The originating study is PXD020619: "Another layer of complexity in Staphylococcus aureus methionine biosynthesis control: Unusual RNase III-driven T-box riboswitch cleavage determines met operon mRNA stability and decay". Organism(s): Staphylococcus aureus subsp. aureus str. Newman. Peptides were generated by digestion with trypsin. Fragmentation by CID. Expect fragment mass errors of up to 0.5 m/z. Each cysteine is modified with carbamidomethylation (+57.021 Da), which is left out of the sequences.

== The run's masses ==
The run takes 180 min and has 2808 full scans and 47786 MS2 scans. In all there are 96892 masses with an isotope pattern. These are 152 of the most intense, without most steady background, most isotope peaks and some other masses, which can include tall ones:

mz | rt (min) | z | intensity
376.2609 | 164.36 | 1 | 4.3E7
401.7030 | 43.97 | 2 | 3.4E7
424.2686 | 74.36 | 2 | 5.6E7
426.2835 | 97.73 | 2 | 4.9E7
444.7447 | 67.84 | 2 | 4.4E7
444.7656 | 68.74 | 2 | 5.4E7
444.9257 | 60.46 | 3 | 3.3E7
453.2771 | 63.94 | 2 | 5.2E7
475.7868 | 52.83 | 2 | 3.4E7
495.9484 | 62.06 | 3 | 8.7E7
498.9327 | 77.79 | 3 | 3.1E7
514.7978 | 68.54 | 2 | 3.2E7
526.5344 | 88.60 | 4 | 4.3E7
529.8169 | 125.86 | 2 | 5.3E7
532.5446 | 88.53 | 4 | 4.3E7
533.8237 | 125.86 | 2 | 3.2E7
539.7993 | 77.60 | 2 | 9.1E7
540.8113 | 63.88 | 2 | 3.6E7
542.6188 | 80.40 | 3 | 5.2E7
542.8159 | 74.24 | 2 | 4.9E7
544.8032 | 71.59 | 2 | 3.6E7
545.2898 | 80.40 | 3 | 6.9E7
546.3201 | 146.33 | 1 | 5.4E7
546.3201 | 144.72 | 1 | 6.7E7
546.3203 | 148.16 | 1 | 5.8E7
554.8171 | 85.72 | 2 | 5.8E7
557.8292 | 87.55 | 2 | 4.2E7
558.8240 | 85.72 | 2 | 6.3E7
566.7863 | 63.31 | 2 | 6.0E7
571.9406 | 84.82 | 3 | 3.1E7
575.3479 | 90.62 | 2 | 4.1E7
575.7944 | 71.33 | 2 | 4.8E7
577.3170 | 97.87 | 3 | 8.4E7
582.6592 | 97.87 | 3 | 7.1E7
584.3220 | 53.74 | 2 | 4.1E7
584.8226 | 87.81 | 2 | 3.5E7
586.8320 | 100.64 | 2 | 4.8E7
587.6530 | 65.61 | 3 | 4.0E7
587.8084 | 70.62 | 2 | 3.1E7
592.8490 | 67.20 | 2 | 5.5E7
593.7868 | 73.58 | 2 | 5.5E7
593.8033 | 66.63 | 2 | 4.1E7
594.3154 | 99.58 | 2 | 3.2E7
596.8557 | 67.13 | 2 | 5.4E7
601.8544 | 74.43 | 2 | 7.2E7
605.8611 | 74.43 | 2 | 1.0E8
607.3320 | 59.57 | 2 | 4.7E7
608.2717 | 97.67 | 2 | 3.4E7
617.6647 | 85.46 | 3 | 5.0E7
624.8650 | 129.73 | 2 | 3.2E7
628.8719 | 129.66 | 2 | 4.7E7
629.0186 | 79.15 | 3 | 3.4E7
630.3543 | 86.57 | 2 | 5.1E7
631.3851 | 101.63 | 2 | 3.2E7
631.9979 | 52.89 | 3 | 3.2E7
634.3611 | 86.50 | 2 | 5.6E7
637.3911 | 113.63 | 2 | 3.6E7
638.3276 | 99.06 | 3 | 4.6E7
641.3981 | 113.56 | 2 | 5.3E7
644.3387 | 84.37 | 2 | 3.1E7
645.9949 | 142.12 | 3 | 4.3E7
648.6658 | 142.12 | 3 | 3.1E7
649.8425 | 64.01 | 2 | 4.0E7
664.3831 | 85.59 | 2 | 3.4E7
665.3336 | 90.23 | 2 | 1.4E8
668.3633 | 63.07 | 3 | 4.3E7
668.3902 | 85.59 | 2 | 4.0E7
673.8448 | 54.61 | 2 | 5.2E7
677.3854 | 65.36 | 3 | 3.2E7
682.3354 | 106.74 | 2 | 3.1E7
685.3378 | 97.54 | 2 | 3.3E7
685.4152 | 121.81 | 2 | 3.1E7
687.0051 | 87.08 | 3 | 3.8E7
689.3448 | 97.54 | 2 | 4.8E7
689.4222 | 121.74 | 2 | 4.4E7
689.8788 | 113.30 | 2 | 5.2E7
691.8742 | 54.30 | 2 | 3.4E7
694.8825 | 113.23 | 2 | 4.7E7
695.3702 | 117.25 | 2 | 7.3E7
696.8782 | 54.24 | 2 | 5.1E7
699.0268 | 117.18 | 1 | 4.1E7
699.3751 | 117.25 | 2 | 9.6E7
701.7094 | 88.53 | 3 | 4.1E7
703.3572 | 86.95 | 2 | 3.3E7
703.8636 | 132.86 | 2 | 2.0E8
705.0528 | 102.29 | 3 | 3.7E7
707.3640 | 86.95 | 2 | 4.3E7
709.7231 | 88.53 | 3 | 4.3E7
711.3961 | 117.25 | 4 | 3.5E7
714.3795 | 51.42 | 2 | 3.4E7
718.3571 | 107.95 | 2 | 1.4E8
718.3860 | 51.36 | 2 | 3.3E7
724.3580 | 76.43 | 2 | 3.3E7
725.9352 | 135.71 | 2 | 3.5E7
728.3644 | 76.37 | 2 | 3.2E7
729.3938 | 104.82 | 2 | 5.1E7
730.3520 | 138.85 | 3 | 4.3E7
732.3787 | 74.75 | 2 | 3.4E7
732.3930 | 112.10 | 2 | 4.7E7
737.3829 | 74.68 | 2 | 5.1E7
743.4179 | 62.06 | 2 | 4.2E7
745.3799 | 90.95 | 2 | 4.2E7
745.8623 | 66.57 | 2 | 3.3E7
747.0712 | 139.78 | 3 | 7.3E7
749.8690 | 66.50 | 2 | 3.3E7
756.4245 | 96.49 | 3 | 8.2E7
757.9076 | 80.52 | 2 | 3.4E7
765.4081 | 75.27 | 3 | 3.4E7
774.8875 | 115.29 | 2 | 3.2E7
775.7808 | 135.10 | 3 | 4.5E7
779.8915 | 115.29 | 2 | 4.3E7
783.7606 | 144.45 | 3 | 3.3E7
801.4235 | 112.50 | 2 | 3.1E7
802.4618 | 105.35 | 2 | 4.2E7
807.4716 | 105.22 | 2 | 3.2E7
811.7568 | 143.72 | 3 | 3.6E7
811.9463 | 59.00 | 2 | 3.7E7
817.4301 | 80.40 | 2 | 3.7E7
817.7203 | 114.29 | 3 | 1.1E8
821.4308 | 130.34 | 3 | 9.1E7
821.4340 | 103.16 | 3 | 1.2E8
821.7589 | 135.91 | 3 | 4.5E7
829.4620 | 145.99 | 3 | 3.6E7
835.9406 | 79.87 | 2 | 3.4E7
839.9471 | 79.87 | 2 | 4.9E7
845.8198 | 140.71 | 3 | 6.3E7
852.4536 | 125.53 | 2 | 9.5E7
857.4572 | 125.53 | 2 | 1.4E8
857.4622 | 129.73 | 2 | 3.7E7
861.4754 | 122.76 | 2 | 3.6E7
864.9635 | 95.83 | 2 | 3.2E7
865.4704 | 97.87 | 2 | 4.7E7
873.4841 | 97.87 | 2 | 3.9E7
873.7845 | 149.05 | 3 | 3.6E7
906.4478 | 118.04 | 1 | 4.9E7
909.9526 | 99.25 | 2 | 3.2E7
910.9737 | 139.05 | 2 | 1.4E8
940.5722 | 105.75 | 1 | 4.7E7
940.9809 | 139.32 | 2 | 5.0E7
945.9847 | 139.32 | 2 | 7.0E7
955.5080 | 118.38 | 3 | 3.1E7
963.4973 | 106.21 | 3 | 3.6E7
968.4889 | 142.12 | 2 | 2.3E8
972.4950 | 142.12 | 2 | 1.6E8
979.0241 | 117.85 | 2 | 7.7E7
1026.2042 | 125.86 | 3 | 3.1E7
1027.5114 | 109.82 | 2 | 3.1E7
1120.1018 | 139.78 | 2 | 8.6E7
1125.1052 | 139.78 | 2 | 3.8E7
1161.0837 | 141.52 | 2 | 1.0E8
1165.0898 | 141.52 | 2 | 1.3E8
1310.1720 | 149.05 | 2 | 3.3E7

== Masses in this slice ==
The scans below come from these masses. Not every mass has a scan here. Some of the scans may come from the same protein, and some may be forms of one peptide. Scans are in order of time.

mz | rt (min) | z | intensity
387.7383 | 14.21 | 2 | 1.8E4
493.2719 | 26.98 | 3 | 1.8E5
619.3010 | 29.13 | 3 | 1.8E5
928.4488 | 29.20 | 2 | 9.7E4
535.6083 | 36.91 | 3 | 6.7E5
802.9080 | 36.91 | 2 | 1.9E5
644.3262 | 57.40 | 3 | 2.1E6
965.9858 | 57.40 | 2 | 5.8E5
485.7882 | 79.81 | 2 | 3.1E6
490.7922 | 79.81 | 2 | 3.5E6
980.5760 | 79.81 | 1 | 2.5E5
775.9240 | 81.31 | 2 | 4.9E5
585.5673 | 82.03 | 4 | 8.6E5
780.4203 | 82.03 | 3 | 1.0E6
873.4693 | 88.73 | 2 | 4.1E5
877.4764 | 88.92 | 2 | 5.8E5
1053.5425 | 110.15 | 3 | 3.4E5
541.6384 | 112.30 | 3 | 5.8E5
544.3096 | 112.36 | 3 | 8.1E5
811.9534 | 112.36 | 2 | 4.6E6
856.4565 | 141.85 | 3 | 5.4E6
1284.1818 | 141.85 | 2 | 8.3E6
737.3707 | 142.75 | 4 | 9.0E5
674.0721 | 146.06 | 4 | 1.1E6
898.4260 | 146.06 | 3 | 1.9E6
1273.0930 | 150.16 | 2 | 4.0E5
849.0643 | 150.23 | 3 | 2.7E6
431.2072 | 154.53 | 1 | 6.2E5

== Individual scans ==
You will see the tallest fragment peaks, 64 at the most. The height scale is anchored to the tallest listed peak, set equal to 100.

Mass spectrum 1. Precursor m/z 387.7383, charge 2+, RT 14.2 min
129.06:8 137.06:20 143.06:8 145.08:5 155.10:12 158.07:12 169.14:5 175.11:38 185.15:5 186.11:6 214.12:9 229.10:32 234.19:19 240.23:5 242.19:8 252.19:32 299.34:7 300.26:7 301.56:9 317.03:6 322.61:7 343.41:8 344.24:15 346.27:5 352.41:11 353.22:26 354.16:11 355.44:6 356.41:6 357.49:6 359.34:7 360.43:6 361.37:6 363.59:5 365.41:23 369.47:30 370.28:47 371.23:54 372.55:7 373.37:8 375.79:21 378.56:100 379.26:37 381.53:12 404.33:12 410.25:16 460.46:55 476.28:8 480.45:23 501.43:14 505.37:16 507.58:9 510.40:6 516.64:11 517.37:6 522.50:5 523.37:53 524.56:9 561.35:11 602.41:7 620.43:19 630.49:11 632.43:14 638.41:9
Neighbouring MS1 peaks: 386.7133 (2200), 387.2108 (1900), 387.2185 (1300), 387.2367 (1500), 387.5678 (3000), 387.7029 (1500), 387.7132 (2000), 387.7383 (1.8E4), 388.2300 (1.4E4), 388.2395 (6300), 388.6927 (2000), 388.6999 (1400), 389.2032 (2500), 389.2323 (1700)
Fragment ions: 155.10 y(1), 252.19 y(2), 365.41 y(3), 501.43 y(4), 630.49 y(5), 344.24 y(6)^2, 145.08 b(2), 410.25 b(4), 523.37 b(5), 620.43 b(6), 234.19 y(2)-H2O, 505.37 b(5)-H2O, 602.41 b(6)-H2O, 378.56 precursor-H2O^2, 524.56 b(5) M+1
Candidates, best first:
1. SGEK[+8.0142]IPK[+8.0142] | 0.99
Protein: Uncharacterized protein SAV0968 (SAV0968, Q99VC2)

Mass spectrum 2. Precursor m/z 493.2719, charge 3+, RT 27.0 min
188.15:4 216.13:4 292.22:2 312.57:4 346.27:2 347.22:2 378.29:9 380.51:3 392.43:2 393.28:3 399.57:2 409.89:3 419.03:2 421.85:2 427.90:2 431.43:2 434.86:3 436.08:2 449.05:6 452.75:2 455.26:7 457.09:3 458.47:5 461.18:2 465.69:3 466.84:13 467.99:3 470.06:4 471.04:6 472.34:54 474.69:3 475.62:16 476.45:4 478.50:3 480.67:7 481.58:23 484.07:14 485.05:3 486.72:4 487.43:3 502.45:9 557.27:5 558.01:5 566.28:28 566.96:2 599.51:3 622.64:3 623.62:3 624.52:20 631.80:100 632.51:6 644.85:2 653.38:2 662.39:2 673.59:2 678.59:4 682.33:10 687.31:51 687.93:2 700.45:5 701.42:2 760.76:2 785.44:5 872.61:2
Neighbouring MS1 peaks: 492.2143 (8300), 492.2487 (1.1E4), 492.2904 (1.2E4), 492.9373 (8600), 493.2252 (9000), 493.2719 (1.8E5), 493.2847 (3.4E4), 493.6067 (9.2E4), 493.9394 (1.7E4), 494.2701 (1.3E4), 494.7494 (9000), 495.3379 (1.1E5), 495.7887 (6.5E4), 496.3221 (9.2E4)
Fragment ions: 624.52 y(6), 431.43 y(8)^2, 466.84 y(9)^2, 502.45 y(10)^2, 566.28 y(11)^2, 378.29 y(11)^3, 631.80 y(12)^2, 682.33 y(13)^2, 216.13 b(2), 427.90 b(8)^2, 188.15 a(2)
Candidates, best first:
1. NTMQAATK[+8.0142]PGITTK[+8.0142] | 0.99
Protein: Methionine aminopeptidase (map, P0A078)

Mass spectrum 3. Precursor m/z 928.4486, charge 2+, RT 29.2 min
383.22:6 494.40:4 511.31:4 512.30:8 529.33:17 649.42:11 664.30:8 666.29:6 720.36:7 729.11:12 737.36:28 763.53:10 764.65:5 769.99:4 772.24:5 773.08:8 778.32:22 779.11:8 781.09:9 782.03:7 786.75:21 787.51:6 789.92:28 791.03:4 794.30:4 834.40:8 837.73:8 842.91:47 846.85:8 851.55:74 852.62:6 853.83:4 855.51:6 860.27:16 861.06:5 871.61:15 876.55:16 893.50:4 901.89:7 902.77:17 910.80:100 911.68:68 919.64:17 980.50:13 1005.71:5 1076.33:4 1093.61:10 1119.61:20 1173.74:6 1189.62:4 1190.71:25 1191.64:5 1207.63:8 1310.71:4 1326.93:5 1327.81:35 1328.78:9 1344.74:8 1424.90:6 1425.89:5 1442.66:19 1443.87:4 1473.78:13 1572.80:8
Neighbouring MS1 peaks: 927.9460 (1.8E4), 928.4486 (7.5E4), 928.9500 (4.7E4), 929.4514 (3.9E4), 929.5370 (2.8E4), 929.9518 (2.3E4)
Fragment ions: 383.22 y(3), 649.42 y(5), 763.53 y(6), 876.55 y(7), 1005.71 y(8), 1119.61 y(9), 1190.71 y(10), 1327.81 y(11), 1442.66 y(12), 789.92 y(13)^2, 871.61 y(14)^2, 529.33 b(4), 666.29 b(5), 737.36 b(6), 851.55 b(7), 980.50 b(8), 1093.61 b(9), 1207.63 b(10), 1344.74 b(11), 1473.78 b(12), 1572.80 b(13), 1173.74 y(10)-NH3, 1310.71 y(11)-NH3, 781.09 y(13)-H2O^2, 511.31 b(4)-H2O, 720.36 b(6)-NH3, 834.40 b(7)-NH3, 1189.62 b(10)-H2O, 512.30 b(4)-NH3 or y(4), 919.64 precursor-H2O^2, 764.65 y(6) M+1, 852.62 b(7) M+1, 1191.64 y(10) M+1, 1328.78 y(11) M+1
Candidates, best first:
1. NYK[+8.0142]DHANELNHEVEK[+8.0142] | 0.99
Protein: Uncharacterized protein SAV0968 (SAV0968, Q99VC2)

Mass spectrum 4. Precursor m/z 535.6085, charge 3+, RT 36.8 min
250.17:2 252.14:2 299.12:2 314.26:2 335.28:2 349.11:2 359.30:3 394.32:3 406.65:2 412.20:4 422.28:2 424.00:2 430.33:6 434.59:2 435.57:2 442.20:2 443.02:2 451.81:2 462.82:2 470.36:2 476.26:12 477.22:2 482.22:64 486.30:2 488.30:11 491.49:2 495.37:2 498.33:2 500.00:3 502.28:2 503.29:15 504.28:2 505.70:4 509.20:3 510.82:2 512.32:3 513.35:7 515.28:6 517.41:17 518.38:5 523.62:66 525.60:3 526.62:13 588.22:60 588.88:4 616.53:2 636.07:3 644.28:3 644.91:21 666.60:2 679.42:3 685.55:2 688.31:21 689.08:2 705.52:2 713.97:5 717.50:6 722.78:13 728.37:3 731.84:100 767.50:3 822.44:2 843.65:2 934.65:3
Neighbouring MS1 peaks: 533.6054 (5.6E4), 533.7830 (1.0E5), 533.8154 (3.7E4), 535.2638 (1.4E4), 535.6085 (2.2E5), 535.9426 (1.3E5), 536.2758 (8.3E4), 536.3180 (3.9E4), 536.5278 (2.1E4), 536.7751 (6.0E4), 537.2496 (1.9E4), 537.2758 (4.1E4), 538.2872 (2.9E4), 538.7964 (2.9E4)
Fragment ions: 503.29 y(4), 616.53 y(5), 717.50 y(6), 644.91 y(12)^2, 688.31 y(13)^2, 731.84 y(14)^2, 488.30 y(14)^3, 767.50 y(15)^2, 430.33 b(5), 495.37 b(11)^2, 722.78 y(14)-H2O^2, 513.35 b(6)-H2O, 588.22 b(7) or y(11)^2, 504.28 y(4) M+1
Candidates, best first:
1. AASSLTGDNATIPNHK[+8.0142] | 0.99
Protein: Uncharacterized protein SAV0968 (SAV0968, Q99VC2)

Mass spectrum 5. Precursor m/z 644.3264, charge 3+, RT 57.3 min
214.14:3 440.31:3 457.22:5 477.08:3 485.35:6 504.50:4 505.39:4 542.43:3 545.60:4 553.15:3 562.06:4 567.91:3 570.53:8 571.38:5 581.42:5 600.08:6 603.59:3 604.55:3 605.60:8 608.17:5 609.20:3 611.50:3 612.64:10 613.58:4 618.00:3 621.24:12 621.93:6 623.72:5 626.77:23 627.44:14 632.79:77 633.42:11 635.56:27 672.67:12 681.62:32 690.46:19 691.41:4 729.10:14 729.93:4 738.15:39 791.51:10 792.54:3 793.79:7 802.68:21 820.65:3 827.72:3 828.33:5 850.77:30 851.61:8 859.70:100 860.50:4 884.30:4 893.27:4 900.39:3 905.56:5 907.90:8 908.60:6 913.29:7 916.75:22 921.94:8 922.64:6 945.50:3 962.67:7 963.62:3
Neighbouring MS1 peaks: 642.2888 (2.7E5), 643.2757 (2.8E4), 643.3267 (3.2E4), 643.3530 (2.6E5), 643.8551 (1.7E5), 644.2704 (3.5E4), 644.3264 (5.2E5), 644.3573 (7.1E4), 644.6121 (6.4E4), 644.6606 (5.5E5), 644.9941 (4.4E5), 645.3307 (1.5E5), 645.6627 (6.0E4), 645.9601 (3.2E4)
Fragment ions: 504.50 y(4), 633.42 y(5), 690.46 y(6), 791.51 y(7), 905.56 y(8), 962.67 y(9), 681.62 y(12)^2, 738.15 y(13)^2, 802.68 y(14)^2, 859.70 y(15)^2, 916.75 y(16)^2, 214.14 b(2), 457.22 b(4), 485.35 b(8)^2, 621.24 b(11)^2, 729.10 y(13)-H2O^2, 612.64 b(11)-H2O^2, 691.41 y(6) M+1, 792.54 y(7) M+1, 963.62 y(9) M+1
Candidates, best first:
1. VNNEIRQDGNTGEMILK | 0.99
Protein: Uncharacterized protein SAV0968 (SAV0968, Q99VC2)

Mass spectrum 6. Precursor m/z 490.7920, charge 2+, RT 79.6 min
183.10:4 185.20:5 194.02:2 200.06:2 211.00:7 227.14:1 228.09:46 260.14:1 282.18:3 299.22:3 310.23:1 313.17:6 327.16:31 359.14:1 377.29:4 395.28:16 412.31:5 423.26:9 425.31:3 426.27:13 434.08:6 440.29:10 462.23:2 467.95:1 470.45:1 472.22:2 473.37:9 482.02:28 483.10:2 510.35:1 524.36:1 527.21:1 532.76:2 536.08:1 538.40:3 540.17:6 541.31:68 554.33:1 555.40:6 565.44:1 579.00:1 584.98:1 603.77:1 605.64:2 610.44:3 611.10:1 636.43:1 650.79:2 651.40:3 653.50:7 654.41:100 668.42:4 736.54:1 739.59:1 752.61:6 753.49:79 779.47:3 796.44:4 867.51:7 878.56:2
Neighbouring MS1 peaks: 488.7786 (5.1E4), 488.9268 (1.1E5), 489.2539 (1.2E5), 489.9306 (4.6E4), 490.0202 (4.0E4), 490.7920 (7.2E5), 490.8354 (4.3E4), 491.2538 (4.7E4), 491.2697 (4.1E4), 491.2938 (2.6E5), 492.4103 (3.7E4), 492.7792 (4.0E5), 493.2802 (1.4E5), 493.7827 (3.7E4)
Fragment ions: 185.20 y(1), 313.17 y(2), 426.27 y(3), 541.31 y(4), 654.41 y(5), 753.49 y(6), 377.29 y(6)^2, 867.51 y(7), 228.09 b(2), 327.16 b(3), 440.29 b(4), 555.40 b(5), 668.42 b(6), 796.44 b(7), 211.00 b(2)-NH3, 423.26 b(4)-NH3, 538.40 b(5)-NH3, 651.40 b(6)-NH3, 779.47 b(7)-NH3, 299.22 a(3), 412.31 a(4), 482.02 precursor-H2O^2
Candidates, best first:
1. LNVLDLQR[+10.0083] | 0.99
Protein: 1,4-dihydroxy-2-naphthoyl-CoA synthase (menB, Q99V48)

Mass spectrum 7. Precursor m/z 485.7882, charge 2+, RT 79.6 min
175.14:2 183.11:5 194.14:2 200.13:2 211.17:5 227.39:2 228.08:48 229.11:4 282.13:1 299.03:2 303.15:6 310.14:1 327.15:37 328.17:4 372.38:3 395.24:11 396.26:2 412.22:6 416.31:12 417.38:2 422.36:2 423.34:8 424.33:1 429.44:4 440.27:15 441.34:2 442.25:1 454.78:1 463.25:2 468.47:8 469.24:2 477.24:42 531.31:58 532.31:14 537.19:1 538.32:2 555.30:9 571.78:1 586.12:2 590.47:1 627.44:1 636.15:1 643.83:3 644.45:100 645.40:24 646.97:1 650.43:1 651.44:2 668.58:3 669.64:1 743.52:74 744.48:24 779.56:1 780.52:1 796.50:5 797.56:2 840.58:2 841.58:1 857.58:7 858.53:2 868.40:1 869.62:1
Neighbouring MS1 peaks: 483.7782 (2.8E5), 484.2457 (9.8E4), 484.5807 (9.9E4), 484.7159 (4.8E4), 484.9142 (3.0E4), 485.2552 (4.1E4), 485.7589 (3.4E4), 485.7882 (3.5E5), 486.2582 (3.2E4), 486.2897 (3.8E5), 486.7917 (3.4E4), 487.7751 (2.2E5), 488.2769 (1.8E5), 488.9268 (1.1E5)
Relative to scan 6, this peptide measures about 10.01 Da lighter. Recurring here: scan 6's b(2), b(3), b(4), b(5) and b(7). Moved by the same mass: scan 6's y(1) to 175.14, y(2) to 303.15, y(3) to 416.31, y(4) to 531.31, y(5) to 644.45.
Fragment ions: 175.14 y(1), 303.15 y(2), 416.31 y(3), 531.31 y(4), 644.45 y(5), 743.52 y(6), 372.38 y(6)^2, 857.58 y(7), 429.44 y(7)^2, 228.08 b(2), 327.15 b(3), 440.27 b(4), 555.30 b(5), 796.50 b(7), 211.17 b(2)-NH3, 423.34 b(4)-NH3, 538.32 b(5)-NH3, 651.44 b(6)-NH3, 412.22 a(4), 477.24 precursor-H2O^2, 417.38 y(3) M+1, 424.33 b(4)-NH3 M+1, 441.34 b(4) M+1, 532.31 y(4) M+1, 645.40 y(5) M+1, 744.48 y(6) M+1, 797.56 b(7) M+1, 858.53 y(7) M+1
Candidates, best first:
1. LNVLDLQR | 0.99
Protein: 1,4-dihydroxy-2-naphthoyl-CoA synthase (menB, Q99V48)

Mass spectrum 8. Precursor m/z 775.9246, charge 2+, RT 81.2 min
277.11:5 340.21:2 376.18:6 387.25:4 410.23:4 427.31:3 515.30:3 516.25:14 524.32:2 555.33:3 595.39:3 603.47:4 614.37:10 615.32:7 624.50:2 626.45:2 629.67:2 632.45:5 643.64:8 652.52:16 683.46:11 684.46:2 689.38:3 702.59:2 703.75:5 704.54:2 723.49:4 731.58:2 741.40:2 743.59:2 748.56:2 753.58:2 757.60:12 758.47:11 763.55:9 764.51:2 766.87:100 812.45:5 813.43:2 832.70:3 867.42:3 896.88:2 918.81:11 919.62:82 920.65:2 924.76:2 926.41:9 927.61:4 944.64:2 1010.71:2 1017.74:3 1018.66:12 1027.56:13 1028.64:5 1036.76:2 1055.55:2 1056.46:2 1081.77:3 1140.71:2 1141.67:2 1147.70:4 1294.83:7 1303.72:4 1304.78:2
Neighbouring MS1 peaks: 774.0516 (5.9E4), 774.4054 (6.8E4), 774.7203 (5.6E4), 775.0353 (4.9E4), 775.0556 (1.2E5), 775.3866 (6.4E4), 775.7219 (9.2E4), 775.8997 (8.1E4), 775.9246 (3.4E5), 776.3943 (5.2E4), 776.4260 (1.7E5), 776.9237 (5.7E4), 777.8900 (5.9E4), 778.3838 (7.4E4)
Fragment ions: 340.21 y(3), 524.32 y(5), 595.39 y(6), 723.49 y(7), 919.62 y(9), 1018.66 y(10), 1147.70 y(11), 1294.83 y(12), 632.45 b(5), 1027.56 b(9), 387.25 b(3)-NH3, 515.30 b(4)-H2O, 516.25 b(4)-NH3, 614.37 b(5)-H2O, 376.18 a(3), 766.87 precursor-H2O^2, 920.65 y(9) M+1, 1028.64 b(9) M+1
Candidates, best first:
1. QQFEVPVQAAIGQK[+8.0142] | 0.99
Protein: Elongation factor 4 (lepA, A6QHC7)

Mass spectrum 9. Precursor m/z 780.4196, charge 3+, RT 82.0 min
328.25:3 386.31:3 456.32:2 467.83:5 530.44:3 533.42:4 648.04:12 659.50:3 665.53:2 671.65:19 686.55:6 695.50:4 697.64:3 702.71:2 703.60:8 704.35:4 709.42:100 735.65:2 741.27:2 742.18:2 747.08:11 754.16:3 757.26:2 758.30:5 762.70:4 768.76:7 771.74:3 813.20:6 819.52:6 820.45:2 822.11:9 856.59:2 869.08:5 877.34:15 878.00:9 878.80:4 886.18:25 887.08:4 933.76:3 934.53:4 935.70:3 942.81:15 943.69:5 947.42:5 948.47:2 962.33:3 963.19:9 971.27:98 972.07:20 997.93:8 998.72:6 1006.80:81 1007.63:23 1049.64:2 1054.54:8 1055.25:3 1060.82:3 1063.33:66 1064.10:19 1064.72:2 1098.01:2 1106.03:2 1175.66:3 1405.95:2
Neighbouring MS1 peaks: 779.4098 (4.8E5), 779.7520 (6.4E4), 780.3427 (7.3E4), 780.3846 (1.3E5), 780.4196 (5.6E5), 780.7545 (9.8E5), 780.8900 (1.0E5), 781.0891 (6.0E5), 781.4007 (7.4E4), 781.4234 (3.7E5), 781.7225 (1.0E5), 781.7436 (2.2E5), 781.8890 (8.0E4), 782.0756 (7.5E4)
Fragment ions: 659.50 y(5), 934.53 y(7), 1049.64 y(8), 822.11 y(13)^2, 886.18 y(14)^2, 942.81 y(15)^2, 971.27 y(16)^2, 648.04 y(16)^3, 1006.80 y(17)^2, 671.65 y(17)^3, 1063.33 y(18)^2, 709.42 y(18)^3, 747.08 y(19)^3, 328.25 b(3), 456.32 b(5), 877.34 y(14)-H2O^2 or y(14)-NH3^2, 935.70 y(7) M+1
Candidates, best first:
1. TLLAGLQQNHTLDFQEQVRK | 0.99
Protein: Uncharacterized protein SAV0968 (SAV0968, Q99VC2)

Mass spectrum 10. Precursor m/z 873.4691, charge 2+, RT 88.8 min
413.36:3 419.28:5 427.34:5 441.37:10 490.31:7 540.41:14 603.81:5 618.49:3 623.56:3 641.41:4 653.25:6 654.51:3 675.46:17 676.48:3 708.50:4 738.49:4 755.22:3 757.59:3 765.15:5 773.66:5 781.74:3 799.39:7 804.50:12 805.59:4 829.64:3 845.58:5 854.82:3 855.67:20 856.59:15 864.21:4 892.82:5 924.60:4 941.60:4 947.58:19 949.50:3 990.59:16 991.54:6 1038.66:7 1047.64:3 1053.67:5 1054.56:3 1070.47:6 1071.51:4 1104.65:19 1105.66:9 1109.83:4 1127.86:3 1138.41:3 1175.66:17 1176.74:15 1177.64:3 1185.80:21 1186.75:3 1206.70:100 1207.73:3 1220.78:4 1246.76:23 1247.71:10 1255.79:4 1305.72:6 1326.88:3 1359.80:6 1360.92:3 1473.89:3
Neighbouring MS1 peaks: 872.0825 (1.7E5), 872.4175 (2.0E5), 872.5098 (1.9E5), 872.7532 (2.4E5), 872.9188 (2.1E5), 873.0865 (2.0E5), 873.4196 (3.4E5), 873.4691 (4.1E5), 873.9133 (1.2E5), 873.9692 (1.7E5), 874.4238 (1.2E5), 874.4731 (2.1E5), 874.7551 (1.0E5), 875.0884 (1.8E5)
Fragment ions: 654.51 y(6), 941.60 y(9), 1038.66 y(10), 1206.70 y(12), 1305.72 y(13), 441.37 b(4), 540.41 b(5), 708.50 b(7), 805.59 b(8), 924.60 y(9)-NH3, 413.36 a(4), 1207.73 y(12) M+1
Candidates, best first:
1. IVEVVPAPDGDPEAPLK | 0.90
Protein: Elongation factor 4 (lepA, A6QHC7)

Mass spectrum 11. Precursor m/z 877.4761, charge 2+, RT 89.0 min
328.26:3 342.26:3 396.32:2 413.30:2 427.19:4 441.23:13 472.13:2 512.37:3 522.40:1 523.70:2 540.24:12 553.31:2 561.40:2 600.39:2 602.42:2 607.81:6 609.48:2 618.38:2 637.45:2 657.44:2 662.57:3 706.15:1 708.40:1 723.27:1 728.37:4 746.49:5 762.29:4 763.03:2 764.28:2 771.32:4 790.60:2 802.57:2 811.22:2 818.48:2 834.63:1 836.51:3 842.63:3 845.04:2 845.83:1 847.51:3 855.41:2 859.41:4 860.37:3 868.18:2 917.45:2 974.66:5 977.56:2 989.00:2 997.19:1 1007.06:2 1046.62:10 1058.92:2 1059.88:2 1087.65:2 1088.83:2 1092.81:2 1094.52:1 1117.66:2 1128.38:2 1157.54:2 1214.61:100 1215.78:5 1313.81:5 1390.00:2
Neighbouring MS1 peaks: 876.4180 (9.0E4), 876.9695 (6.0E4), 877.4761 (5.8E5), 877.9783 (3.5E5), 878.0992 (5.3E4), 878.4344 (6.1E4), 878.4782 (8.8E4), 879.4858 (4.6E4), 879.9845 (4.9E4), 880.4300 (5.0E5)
Against scan 10, this peptide measures about 8.01 Da heavier. The peaks in common include that scan's b(4) and b(5). Shifted by that mass: that scan's y(6) to 662.57, y(10) to 1046.62, y(12) to 1214.61, y(13) to 1313.81.
Fragment ions: 662.57 y(6), 1046.62 y(10), 1214.61 y(12), 607.81 y(12)^2, 1313.81 y(13), 342.26 b(3), 441.23 b(4), 540.24 b(5), 512.37 a(5), 1215.78 y(12) M+1
Candidates, best first:
1. IVEVVPAPDGDPEAPLK[+8.0142] | 0.99
Protein: Elongation factor 4 (lepA, A6QHC7)

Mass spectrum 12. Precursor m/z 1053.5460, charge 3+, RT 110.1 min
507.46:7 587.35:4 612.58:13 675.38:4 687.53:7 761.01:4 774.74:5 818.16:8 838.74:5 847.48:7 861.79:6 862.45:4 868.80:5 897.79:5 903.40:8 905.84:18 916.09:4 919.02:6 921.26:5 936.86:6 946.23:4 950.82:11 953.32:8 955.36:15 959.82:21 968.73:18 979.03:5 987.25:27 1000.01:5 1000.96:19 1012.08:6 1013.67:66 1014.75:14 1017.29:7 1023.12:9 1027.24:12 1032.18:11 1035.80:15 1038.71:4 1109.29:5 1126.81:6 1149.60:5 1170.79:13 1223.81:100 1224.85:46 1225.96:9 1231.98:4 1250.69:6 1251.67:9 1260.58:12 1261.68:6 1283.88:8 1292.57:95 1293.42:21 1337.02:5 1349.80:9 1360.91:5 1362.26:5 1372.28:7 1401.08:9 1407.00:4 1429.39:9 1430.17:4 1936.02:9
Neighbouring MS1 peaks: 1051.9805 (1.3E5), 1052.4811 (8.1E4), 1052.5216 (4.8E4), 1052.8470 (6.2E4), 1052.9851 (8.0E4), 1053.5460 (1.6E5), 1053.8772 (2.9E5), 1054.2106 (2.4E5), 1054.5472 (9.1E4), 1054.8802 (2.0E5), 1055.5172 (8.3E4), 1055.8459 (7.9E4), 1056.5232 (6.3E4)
Fragment ions: 1013.67 y(9), 507.46 y(9)^2, 1126.81 y(10), 1223.81 y(11), 612.58 y(11)^2, 1337.02 y(12), 905.84 y(16)^2, 955.36 y(17)^2, 1292.57 y(23)^2, 1372.28 y(24)^2, 1401.08 y(25)^2, 1429.39 y(26)^2, 953.32 y(26)^3, 987.25 y(27)^3, 1250.69 b(12), 1349.80 b(13), 847.48 b(16)^2, 1936.02 b(18), 968.73 b(18)^2, 1017.29 b(19)^2, 1407.00 b(26)^2, 946.23 y(17)-H2O^2, 959.82 b(18)-H2O^2, 903.40 b(17)-H2O^2 or b(17)-NH3^2, 1014.75 y(9) M+1, 1224.85 y(11) M+1
Candidates, best first:
1. SLTGGCPM[+15.9949]GPYIVTKDELPLPENVNIVTK | 0.95
Protein: Uncharacterized protein SAV0968 (SAV0968, Q99VC2)

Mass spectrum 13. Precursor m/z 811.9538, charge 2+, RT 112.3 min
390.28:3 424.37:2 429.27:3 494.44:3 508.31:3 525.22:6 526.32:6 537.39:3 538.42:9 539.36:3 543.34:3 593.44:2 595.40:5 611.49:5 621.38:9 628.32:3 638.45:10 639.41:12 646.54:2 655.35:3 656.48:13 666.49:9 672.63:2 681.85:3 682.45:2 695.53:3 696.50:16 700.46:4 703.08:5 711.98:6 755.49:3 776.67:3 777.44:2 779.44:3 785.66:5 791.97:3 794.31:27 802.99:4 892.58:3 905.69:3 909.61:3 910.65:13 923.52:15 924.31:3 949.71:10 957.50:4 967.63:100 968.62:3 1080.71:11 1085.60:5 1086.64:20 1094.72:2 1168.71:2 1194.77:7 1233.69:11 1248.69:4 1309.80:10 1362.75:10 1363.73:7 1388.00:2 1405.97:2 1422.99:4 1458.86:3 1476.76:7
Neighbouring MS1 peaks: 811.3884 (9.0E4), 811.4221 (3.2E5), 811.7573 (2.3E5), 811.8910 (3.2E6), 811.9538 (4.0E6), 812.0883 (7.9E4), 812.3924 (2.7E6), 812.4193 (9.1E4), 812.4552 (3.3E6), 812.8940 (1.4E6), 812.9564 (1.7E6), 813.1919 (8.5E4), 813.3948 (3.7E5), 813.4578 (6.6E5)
Fragment ions: 494.44 y(4), 595.40 y(5), 696.50 y(6), 910.65 y(8), 967.63 y(9), 1080.71 y(10), 1194.77 y(11), 1309.80 y(12), 1422.99 y(13), 711.98 y(13)^2, 429.27 b(4), 543.34 b(5), 656.48 b(6), 1476.76 b(14), 892.58 y(8)-H2O, 949.71 y(9)-H2O, 526.32 b(5)-NH3, 638.45 b(6)-H2O, 639.41 b(6)-NH3, 695.53 b(7)-H2O, 909.61 b(9)-H2O, 1458.86 b(14)-H2O, 802.99 precursor-H2O^2, 968.62 y(9) M+1
Candidates, best first:
1. VTIDNIGTLTTYIAK | 0.99
Protein: Uncharacterized protein SAV0968 (SAV0968, Q99VC2)

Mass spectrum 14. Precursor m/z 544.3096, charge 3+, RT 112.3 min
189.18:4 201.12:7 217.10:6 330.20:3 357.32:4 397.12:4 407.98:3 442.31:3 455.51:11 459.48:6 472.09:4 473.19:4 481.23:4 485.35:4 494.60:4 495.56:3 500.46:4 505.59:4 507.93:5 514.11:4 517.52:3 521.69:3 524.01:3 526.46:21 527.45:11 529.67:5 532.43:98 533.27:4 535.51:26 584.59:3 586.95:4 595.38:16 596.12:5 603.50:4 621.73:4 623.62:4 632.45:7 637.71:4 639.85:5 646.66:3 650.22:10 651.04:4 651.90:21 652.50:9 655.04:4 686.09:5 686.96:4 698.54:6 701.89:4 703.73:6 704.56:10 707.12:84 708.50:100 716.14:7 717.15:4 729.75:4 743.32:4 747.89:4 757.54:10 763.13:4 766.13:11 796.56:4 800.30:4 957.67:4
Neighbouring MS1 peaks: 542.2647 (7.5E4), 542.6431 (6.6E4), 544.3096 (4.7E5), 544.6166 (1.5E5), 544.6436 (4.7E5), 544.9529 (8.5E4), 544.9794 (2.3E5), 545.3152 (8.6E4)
Fragment ions: 603.50 y(5), 704.56 y(6), 201.12 b(2), 707.12 y(13)-H2O^2, 757.54 y(14)-H2O^2, 455.51 b(9)-H2O^2
Candidates, best first:
1. VTIDNIGTLTTYIAK[+8.0142] | 0.30
Protein: Uncharacterized protein SAV0968 (SAV0968, Q99VC2), if the peptide is right

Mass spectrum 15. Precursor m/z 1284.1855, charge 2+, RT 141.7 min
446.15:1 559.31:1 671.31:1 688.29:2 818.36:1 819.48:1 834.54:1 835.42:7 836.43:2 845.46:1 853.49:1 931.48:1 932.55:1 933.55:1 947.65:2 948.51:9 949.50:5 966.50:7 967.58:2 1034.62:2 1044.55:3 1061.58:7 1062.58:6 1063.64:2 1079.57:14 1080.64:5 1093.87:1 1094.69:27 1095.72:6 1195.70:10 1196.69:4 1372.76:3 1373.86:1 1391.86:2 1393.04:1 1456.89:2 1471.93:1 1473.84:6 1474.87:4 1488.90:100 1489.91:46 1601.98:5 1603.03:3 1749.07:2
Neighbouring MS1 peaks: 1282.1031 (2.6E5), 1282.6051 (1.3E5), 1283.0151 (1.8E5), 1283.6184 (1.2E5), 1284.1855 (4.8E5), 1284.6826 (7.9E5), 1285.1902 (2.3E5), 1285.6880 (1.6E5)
Fragment ions: 1094.69 y(10), 1195.70 y(11), 1391.86 y(13), 1488.90 y(14), 1601.98 y(15), 966.50 b(8), 1079.57 b(9), 1372.76 b(12), 1473.84 b(13), 1044.55 y(19)-H2O^2, 559.31 b(5)-H2O, 948.51 b(8)-H2O, 1061.58 b(9)-H2O, 967.58 b(8) M+1, 1080.64 b(9) M+1, 1095.72 y(10) M+1, 1196.69 y(11) M+1, 1393.04 y(13) M+1, 1474.87 b(13) M+1, 1489.91 y(14) M+1, 1603.03 y(15) M+1
Candidates, best first:
1. ISFNDIEFLPPVTPPNNVIAFGR[+10.0083] | 0.90
Protein: Uncharacterized protein SAV0968 (SAV0968, Q99VC2)

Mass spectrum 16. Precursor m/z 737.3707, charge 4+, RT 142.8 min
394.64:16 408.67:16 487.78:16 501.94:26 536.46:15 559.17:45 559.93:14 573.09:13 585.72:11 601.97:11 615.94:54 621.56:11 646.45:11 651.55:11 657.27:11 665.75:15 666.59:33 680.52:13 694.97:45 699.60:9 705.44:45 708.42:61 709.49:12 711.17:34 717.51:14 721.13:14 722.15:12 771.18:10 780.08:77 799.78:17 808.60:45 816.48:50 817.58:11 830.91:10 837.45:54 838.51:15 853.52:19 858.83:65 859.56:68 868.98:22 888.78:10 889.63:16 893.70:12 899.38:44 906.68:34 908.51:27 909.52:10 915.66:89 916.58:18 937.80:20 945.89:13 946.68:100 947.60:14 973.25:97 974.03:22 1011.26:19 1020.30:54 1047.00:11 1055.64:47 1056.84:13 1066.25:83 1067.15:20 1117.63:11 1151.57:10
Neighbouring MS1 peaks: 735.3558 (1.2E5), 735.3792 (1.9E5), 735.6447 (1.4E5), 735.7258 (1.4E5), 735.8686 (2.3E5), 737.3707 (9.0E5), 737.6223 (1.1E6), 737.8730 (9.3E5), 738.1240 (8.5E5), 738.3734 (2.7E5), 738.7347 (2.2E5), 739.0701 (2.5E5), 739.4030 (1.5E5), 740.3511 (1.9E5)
Fragment ions: 536.46 y(4), 708.42 y(6), 837.45 y(7), 908.51 y(8), 621.56 y(11)^2, 694.97 y(12)^2, 808.60 y(14)^2, 858.83 y(15)^2, 915.66 y(16)^2, 973.25 y(17)^2, 1066.25 y(18)^2, 711.17 y(18)^3, 646.45 b(5), 717.51 b(6), 816.48 b(7), 501.94 b(8)^2, 1117.63 b(9), 615.94 b(10)^2, 666.59 b(11)^2, 780.08 b(13)^2, 946.68 b(16)^2, 1020.30 b(17)^2, 899.38 b(23)^3, 1011.26 b(17)-H2O^2, 853.52 b(14)^2 or b(22)^3, 1055.64 y(9) or b(18)^2, 709.49 y(6) M+1, 817.58 b(7) M+1, 838.51 y(7) M+1, 909.52 y(8) M+1
Candidates, best first:
1. VK[+8.0142]R[+10.0083]EDAVWDLTQVFADFAEGDFHPK[+8.0142] | 0.99
Protein: Uncharacterized protein SAV0968 (SAV0968, Q99VC2)

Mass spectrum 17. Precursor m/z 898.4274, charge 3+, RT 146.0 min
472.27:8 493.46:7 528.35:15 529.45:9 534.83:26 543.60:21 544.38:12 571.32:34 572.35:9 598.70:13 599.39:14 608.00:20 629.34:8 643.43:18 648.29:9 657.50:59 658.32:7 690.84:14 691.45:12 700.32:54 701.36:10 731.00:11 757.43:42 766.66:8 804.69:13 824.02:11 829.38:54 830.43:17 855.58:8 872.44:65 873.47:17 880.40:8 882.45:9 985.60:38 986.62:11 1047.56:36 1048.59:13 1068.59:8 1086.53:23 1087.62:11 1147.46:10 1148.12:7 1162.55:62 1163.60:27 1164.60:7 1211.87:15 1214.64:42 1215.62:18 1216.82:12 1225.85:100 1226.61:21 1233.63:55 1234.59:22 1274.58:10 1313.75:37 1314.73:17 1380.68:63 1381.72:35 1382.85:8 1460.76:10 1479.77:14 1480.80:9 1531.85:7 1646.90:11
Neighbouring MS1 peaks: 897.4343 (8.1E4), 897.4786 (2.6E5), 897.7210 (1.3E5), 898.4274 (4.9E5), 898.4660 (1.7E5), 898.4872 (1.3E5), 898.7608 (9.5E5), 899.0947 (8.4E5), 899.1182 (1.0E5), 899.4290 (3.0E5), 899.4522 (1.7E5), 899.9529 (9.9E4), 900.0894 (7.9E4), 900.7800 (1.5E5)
Fragment ions: 528.35 y(4), 643.43 y(5), 700.32 y(6), 829.38 y(7), 1047.56 y(9), 1162.55 y(10), 1233.63 y(11), 1380.68 y(12), 690.84 y(12)^2, 1479.77 y(13), 804.69 y(14)^2, 1147.46 y(20)^2, 472.27 b(4), 571.32 b(5), 757.43 b(6), 872.44 b(7), 985.60 b(8), 493.46 b(8)^2, 1086.53 b(9), 1214.64 b(10), 1313.75 b(11), 657.50 b(11)^2, 1460.76 b(12), 731.00 b(12)^2, 1531.85 b(13), 766.66 b(13)^2, 1646.90 b(14), 824.02 b(14)^2, 1225.85 b(21)^2, 1274.58 b(22)^2, 882.45 y(8)-H2O, 1068.59 b(9)-H2O, 1148.12 b(20)-H2O^2, 608.00 b(10)^2 or y(16)^3, 572.35 b(5) M+1, 701.36 y(6) M+1, 830.43 y(7) M+1, 873.47 b(7) M+1, 986.62 b(8) M+1, 1048.59 y(9) M+1, 1087.62 b(9) M+1, 1163.60 y(10) M+1, 1215.62 b(10) M+1, 1234.59 y(11) M+1, 1314.73 b(11) M+1, 1381.72 y(12) M+1, 1480.80 y(13) M+1
Candidates, best first:
1. REDAVWDLTQVFADFAEGDFHPK | 0.99
Protein: Uncharacterized protein SAV0968 (SAV0968, Q99VC2)

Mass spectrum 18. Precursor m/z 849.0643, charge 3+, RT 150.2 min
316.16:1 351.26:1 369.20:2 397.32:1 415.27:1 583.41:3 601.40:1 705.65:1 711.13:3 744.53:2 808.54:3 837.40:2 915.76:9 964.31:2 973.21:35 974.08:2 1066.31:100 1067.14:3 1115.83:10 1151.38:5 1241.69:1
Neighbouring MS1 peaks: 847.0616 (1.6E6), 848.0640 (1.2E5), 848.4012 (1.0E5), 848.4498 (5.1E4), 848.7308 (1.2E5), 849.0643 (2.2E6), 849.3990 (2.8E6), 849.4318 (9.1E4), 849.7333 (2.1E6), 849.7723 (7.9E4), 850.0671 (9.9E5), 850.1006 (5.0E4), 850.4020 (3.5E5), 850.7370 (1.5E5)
Relative to scan 16, the neutral mass is about 401.28 Da lighter. Shared peaks include scan 16's y(7), y(14)^2, y(16)^2, y(17)^2, y(18)^2 and y(18)^3. Shifted by that mass: that scan's b(6) to 316.16 (b(3) here), b(7) to 415.27 (b(4) here).
Fragment ions: 837.40 y(7), 1241.69 y(11), 744.53 y(13)^2, 808.54 y(14)^2, 915.76 y(16)^2, 973.21 y(17)^2, 1066.31 y(18)^2, 711.13 y(18)^3, 1115.83 y(19)^2, 1151.38 y(20)^2, 316.16 b(3), 415.27 b(4), 601.40 b(5), 964.31 y(17)-H2O^2, 583.41 b(5)-H2O
Candidates, best first:
1. EDAVWDLTQVFADFAEGDFHPK[+8.0142] | 0.90
Protein: Uncharacterized protein SAV0968 (SAV0968, Q99VC2)

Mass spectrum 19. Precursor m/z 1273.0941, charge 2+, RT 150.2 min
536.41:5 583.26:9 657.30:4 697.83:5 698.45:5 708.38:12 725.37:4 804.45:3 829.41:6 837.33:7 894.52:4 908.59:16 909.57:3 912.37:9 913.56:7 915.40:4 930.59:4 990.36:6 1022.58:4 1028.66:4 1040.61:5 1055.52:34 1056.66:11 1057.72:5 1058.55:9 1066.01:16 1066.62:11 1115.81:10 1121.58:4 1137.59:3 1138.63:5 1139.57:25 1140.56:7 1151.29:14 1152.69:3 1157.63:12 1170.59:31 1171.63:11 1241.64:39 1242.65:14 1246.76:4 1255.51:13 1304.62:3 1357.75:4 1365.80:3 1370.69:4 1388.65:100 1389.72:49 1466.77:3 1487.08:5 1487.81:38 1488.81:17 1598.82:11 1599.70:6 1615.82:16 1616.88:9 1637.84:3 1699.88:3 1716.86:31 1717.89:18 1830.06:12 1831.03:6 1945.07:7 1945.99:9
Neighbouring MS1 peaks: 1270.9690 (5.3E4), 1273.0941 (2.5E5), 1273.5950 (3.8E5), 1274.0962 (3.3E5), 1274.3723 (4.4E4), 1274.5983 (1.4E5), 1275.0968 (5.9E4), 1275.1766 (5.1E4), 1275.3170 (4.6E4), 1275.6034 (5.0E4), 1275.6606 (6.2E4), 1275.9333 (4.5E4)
The same neutral mass as scan 18, at another charge and at about the same time. The peaks in common include that scan's y(7), y(11), y(18)^2, y(19)^2 and y(20)^2.
Fragment ions: 536.41 y(4), 708.38 y(6), 837.33 y(7), 908.59 y(8), 1055.52 y(9), 1170.59 y(10), 1241.64 y(11), 1388.65 y(12), 1487.81 y(13), 1615.82 y(14), 1716.86 y(15), 1830.06 y(16), 1945.07 y(17), 1066.01 y(18)^2, 1115.81 y(19)^2, 1151.29 y(20)^2, 829.41 b(7), 930.59 b(8), 1058.55 b(9), 1157.63 b(10), 1304.62 b(11), 1637.84 b(14), 1152.69 y(10)-H2O, 1370.69 y(12)-H2O, 1598.82 y(14)-NH3, 1699.88 y(15)-NH3, 583.26 b(5)-H2O, 698.45 b(6)-H2O, 912.37 b(8)-H2O, 1040.61 b(9)-H2O, 1139.57 b(10)-H2O, 1357.75 b(12)-H2O, 909.57 y(8) M+1, 913.56 b(8)-H2O M+1, 1056.66 y(9) M+1, 1171.63 y(10) M+1, 1242.65 y(11) M+1, 1389.72 y(12) M+1, 1488.81 y(13) M+1, 1599.70 y(14)-NH3 M+1, 1616.88 y(14) M+1, 1717.89 y(15) M+1, 1831.03 y(16) M+1, 1945.99 y(17) M+1
Candidates, best first:
1. EDAVWDLTQVFADFAEGDFHPK[+8.0142] | 0.99
Protein: Uncharacterized protein SAV0968 (SAV0968, Q99VC2)

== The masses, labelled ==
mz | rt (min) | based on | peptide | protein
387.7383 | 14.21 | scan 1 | SGEK[+8.0142]IPK[+8.0142] | SAV0968
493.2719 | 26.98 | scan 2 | NTMQAATK[+8.0142]PGITTK[+8.0142] | map
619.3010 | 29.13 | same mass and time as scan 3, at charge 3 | NYK[+8.0142]DHANELNHEVEK[+8.0142] | SAV0968
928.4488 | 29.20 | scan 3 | NYK[+8.0142]DHANELNHEVEK[+8.0142] | SAV0968
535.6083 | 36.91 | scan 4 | AASSLTGDNATIPNHK[+8.0142] | SAV0968
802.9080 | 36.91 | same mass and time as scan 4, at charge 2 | AASSLTGDNATIPNHK[+8.0142] | SAV0968
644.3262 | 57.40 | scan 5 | VNNEIRQDGNTGEMILK | SAV0968
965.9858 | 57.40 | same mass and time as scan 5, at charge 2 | VNNEIRQDGNTGEMILK | SAV0968
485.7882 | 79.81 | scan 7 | LNVLDLQR | menB
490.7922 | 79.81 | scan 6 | LNVLDLQR[+10.0083] | menB
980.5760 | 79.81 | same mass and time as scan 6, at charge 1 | LNVLDLQR[+10.0083] | menB
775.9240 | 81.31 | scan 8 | QQFEVPVQAAIGQK[+8.0142] | lepA
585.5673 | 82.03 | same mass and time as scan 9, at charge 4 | TLLAGLQQNHTLDFQEQVRK | SAV0968
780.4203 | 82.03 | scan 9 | TLLAGLQQNHTLDFQEQVRK | SAV0968
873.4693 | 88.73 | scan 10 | IVEVVPAPDGDPEAPLK | lepA
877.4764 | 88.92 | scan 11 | IVEVVPAPDGDPEAPLK[+8.0142] | lepA
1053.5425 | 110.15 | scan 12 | SLTGGCPM[+15.9949]GPYIVTKDELPLPENVNIVTK | SAV0968
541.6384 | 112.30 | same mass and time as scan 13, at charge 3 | VTIDNIGTLTTYIAK | SAV0968
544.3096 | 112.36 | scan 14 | VTIDNIGTLTTYIAK[+8.0142] (only a guess) | SAV0968, if the peptide is right
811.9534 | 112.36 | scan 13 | VTIDNIGTLTTYIAK | SAV0968
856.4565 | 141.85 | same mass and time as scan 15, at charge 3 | ISFNDIEFLPPVTPPNNVIAFGR[+10.0083] | SAV0968
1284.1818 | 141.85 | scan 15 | ISFNDIEFLPPVTPPNNVIAFGR[+10.0083] | SAV0968
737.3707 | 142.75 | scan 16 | VK[+8.0142]R[+10.0083]EDAVWDLTQVFADFAEGDFHPK[+8.0142] | SAV0968
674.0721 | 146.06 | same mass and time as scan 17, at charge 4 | REDAVWDLTQVFADFAEGDFHPK | SAV0968
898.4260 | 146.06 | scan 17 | REDAVWDLTQVFADFAEGDFHPK | SAV0968
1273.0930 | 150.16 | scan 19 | EDAVWDLTQVFADFAEGDFHPK[+8.0142] | SAV0968
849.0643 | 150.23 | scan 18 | EDAVWDLTQVFADFAEGDFHPK[+8.0142] | SAV0968
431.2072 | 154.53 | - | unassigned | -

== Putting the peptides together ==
- Scans 1, 3, 4, 5, 9, 12, 13, 15, 16, 17, 18 and 19: 11 peptides of Uncharacterized protein SAV0968 (SAV0968, Q99VC2). These scans cover residues 18-62, 78-115, 122-137, 156-162, 195-240 and 286-300 of its 300 residues. Scan 14 may belong here too.
- Scans 8, 10 and 11: 2 peptides of Elongation factor 4 (lepA, A6QHC7). These scans cover residues 185-201 and 532-545 of its 607 residues.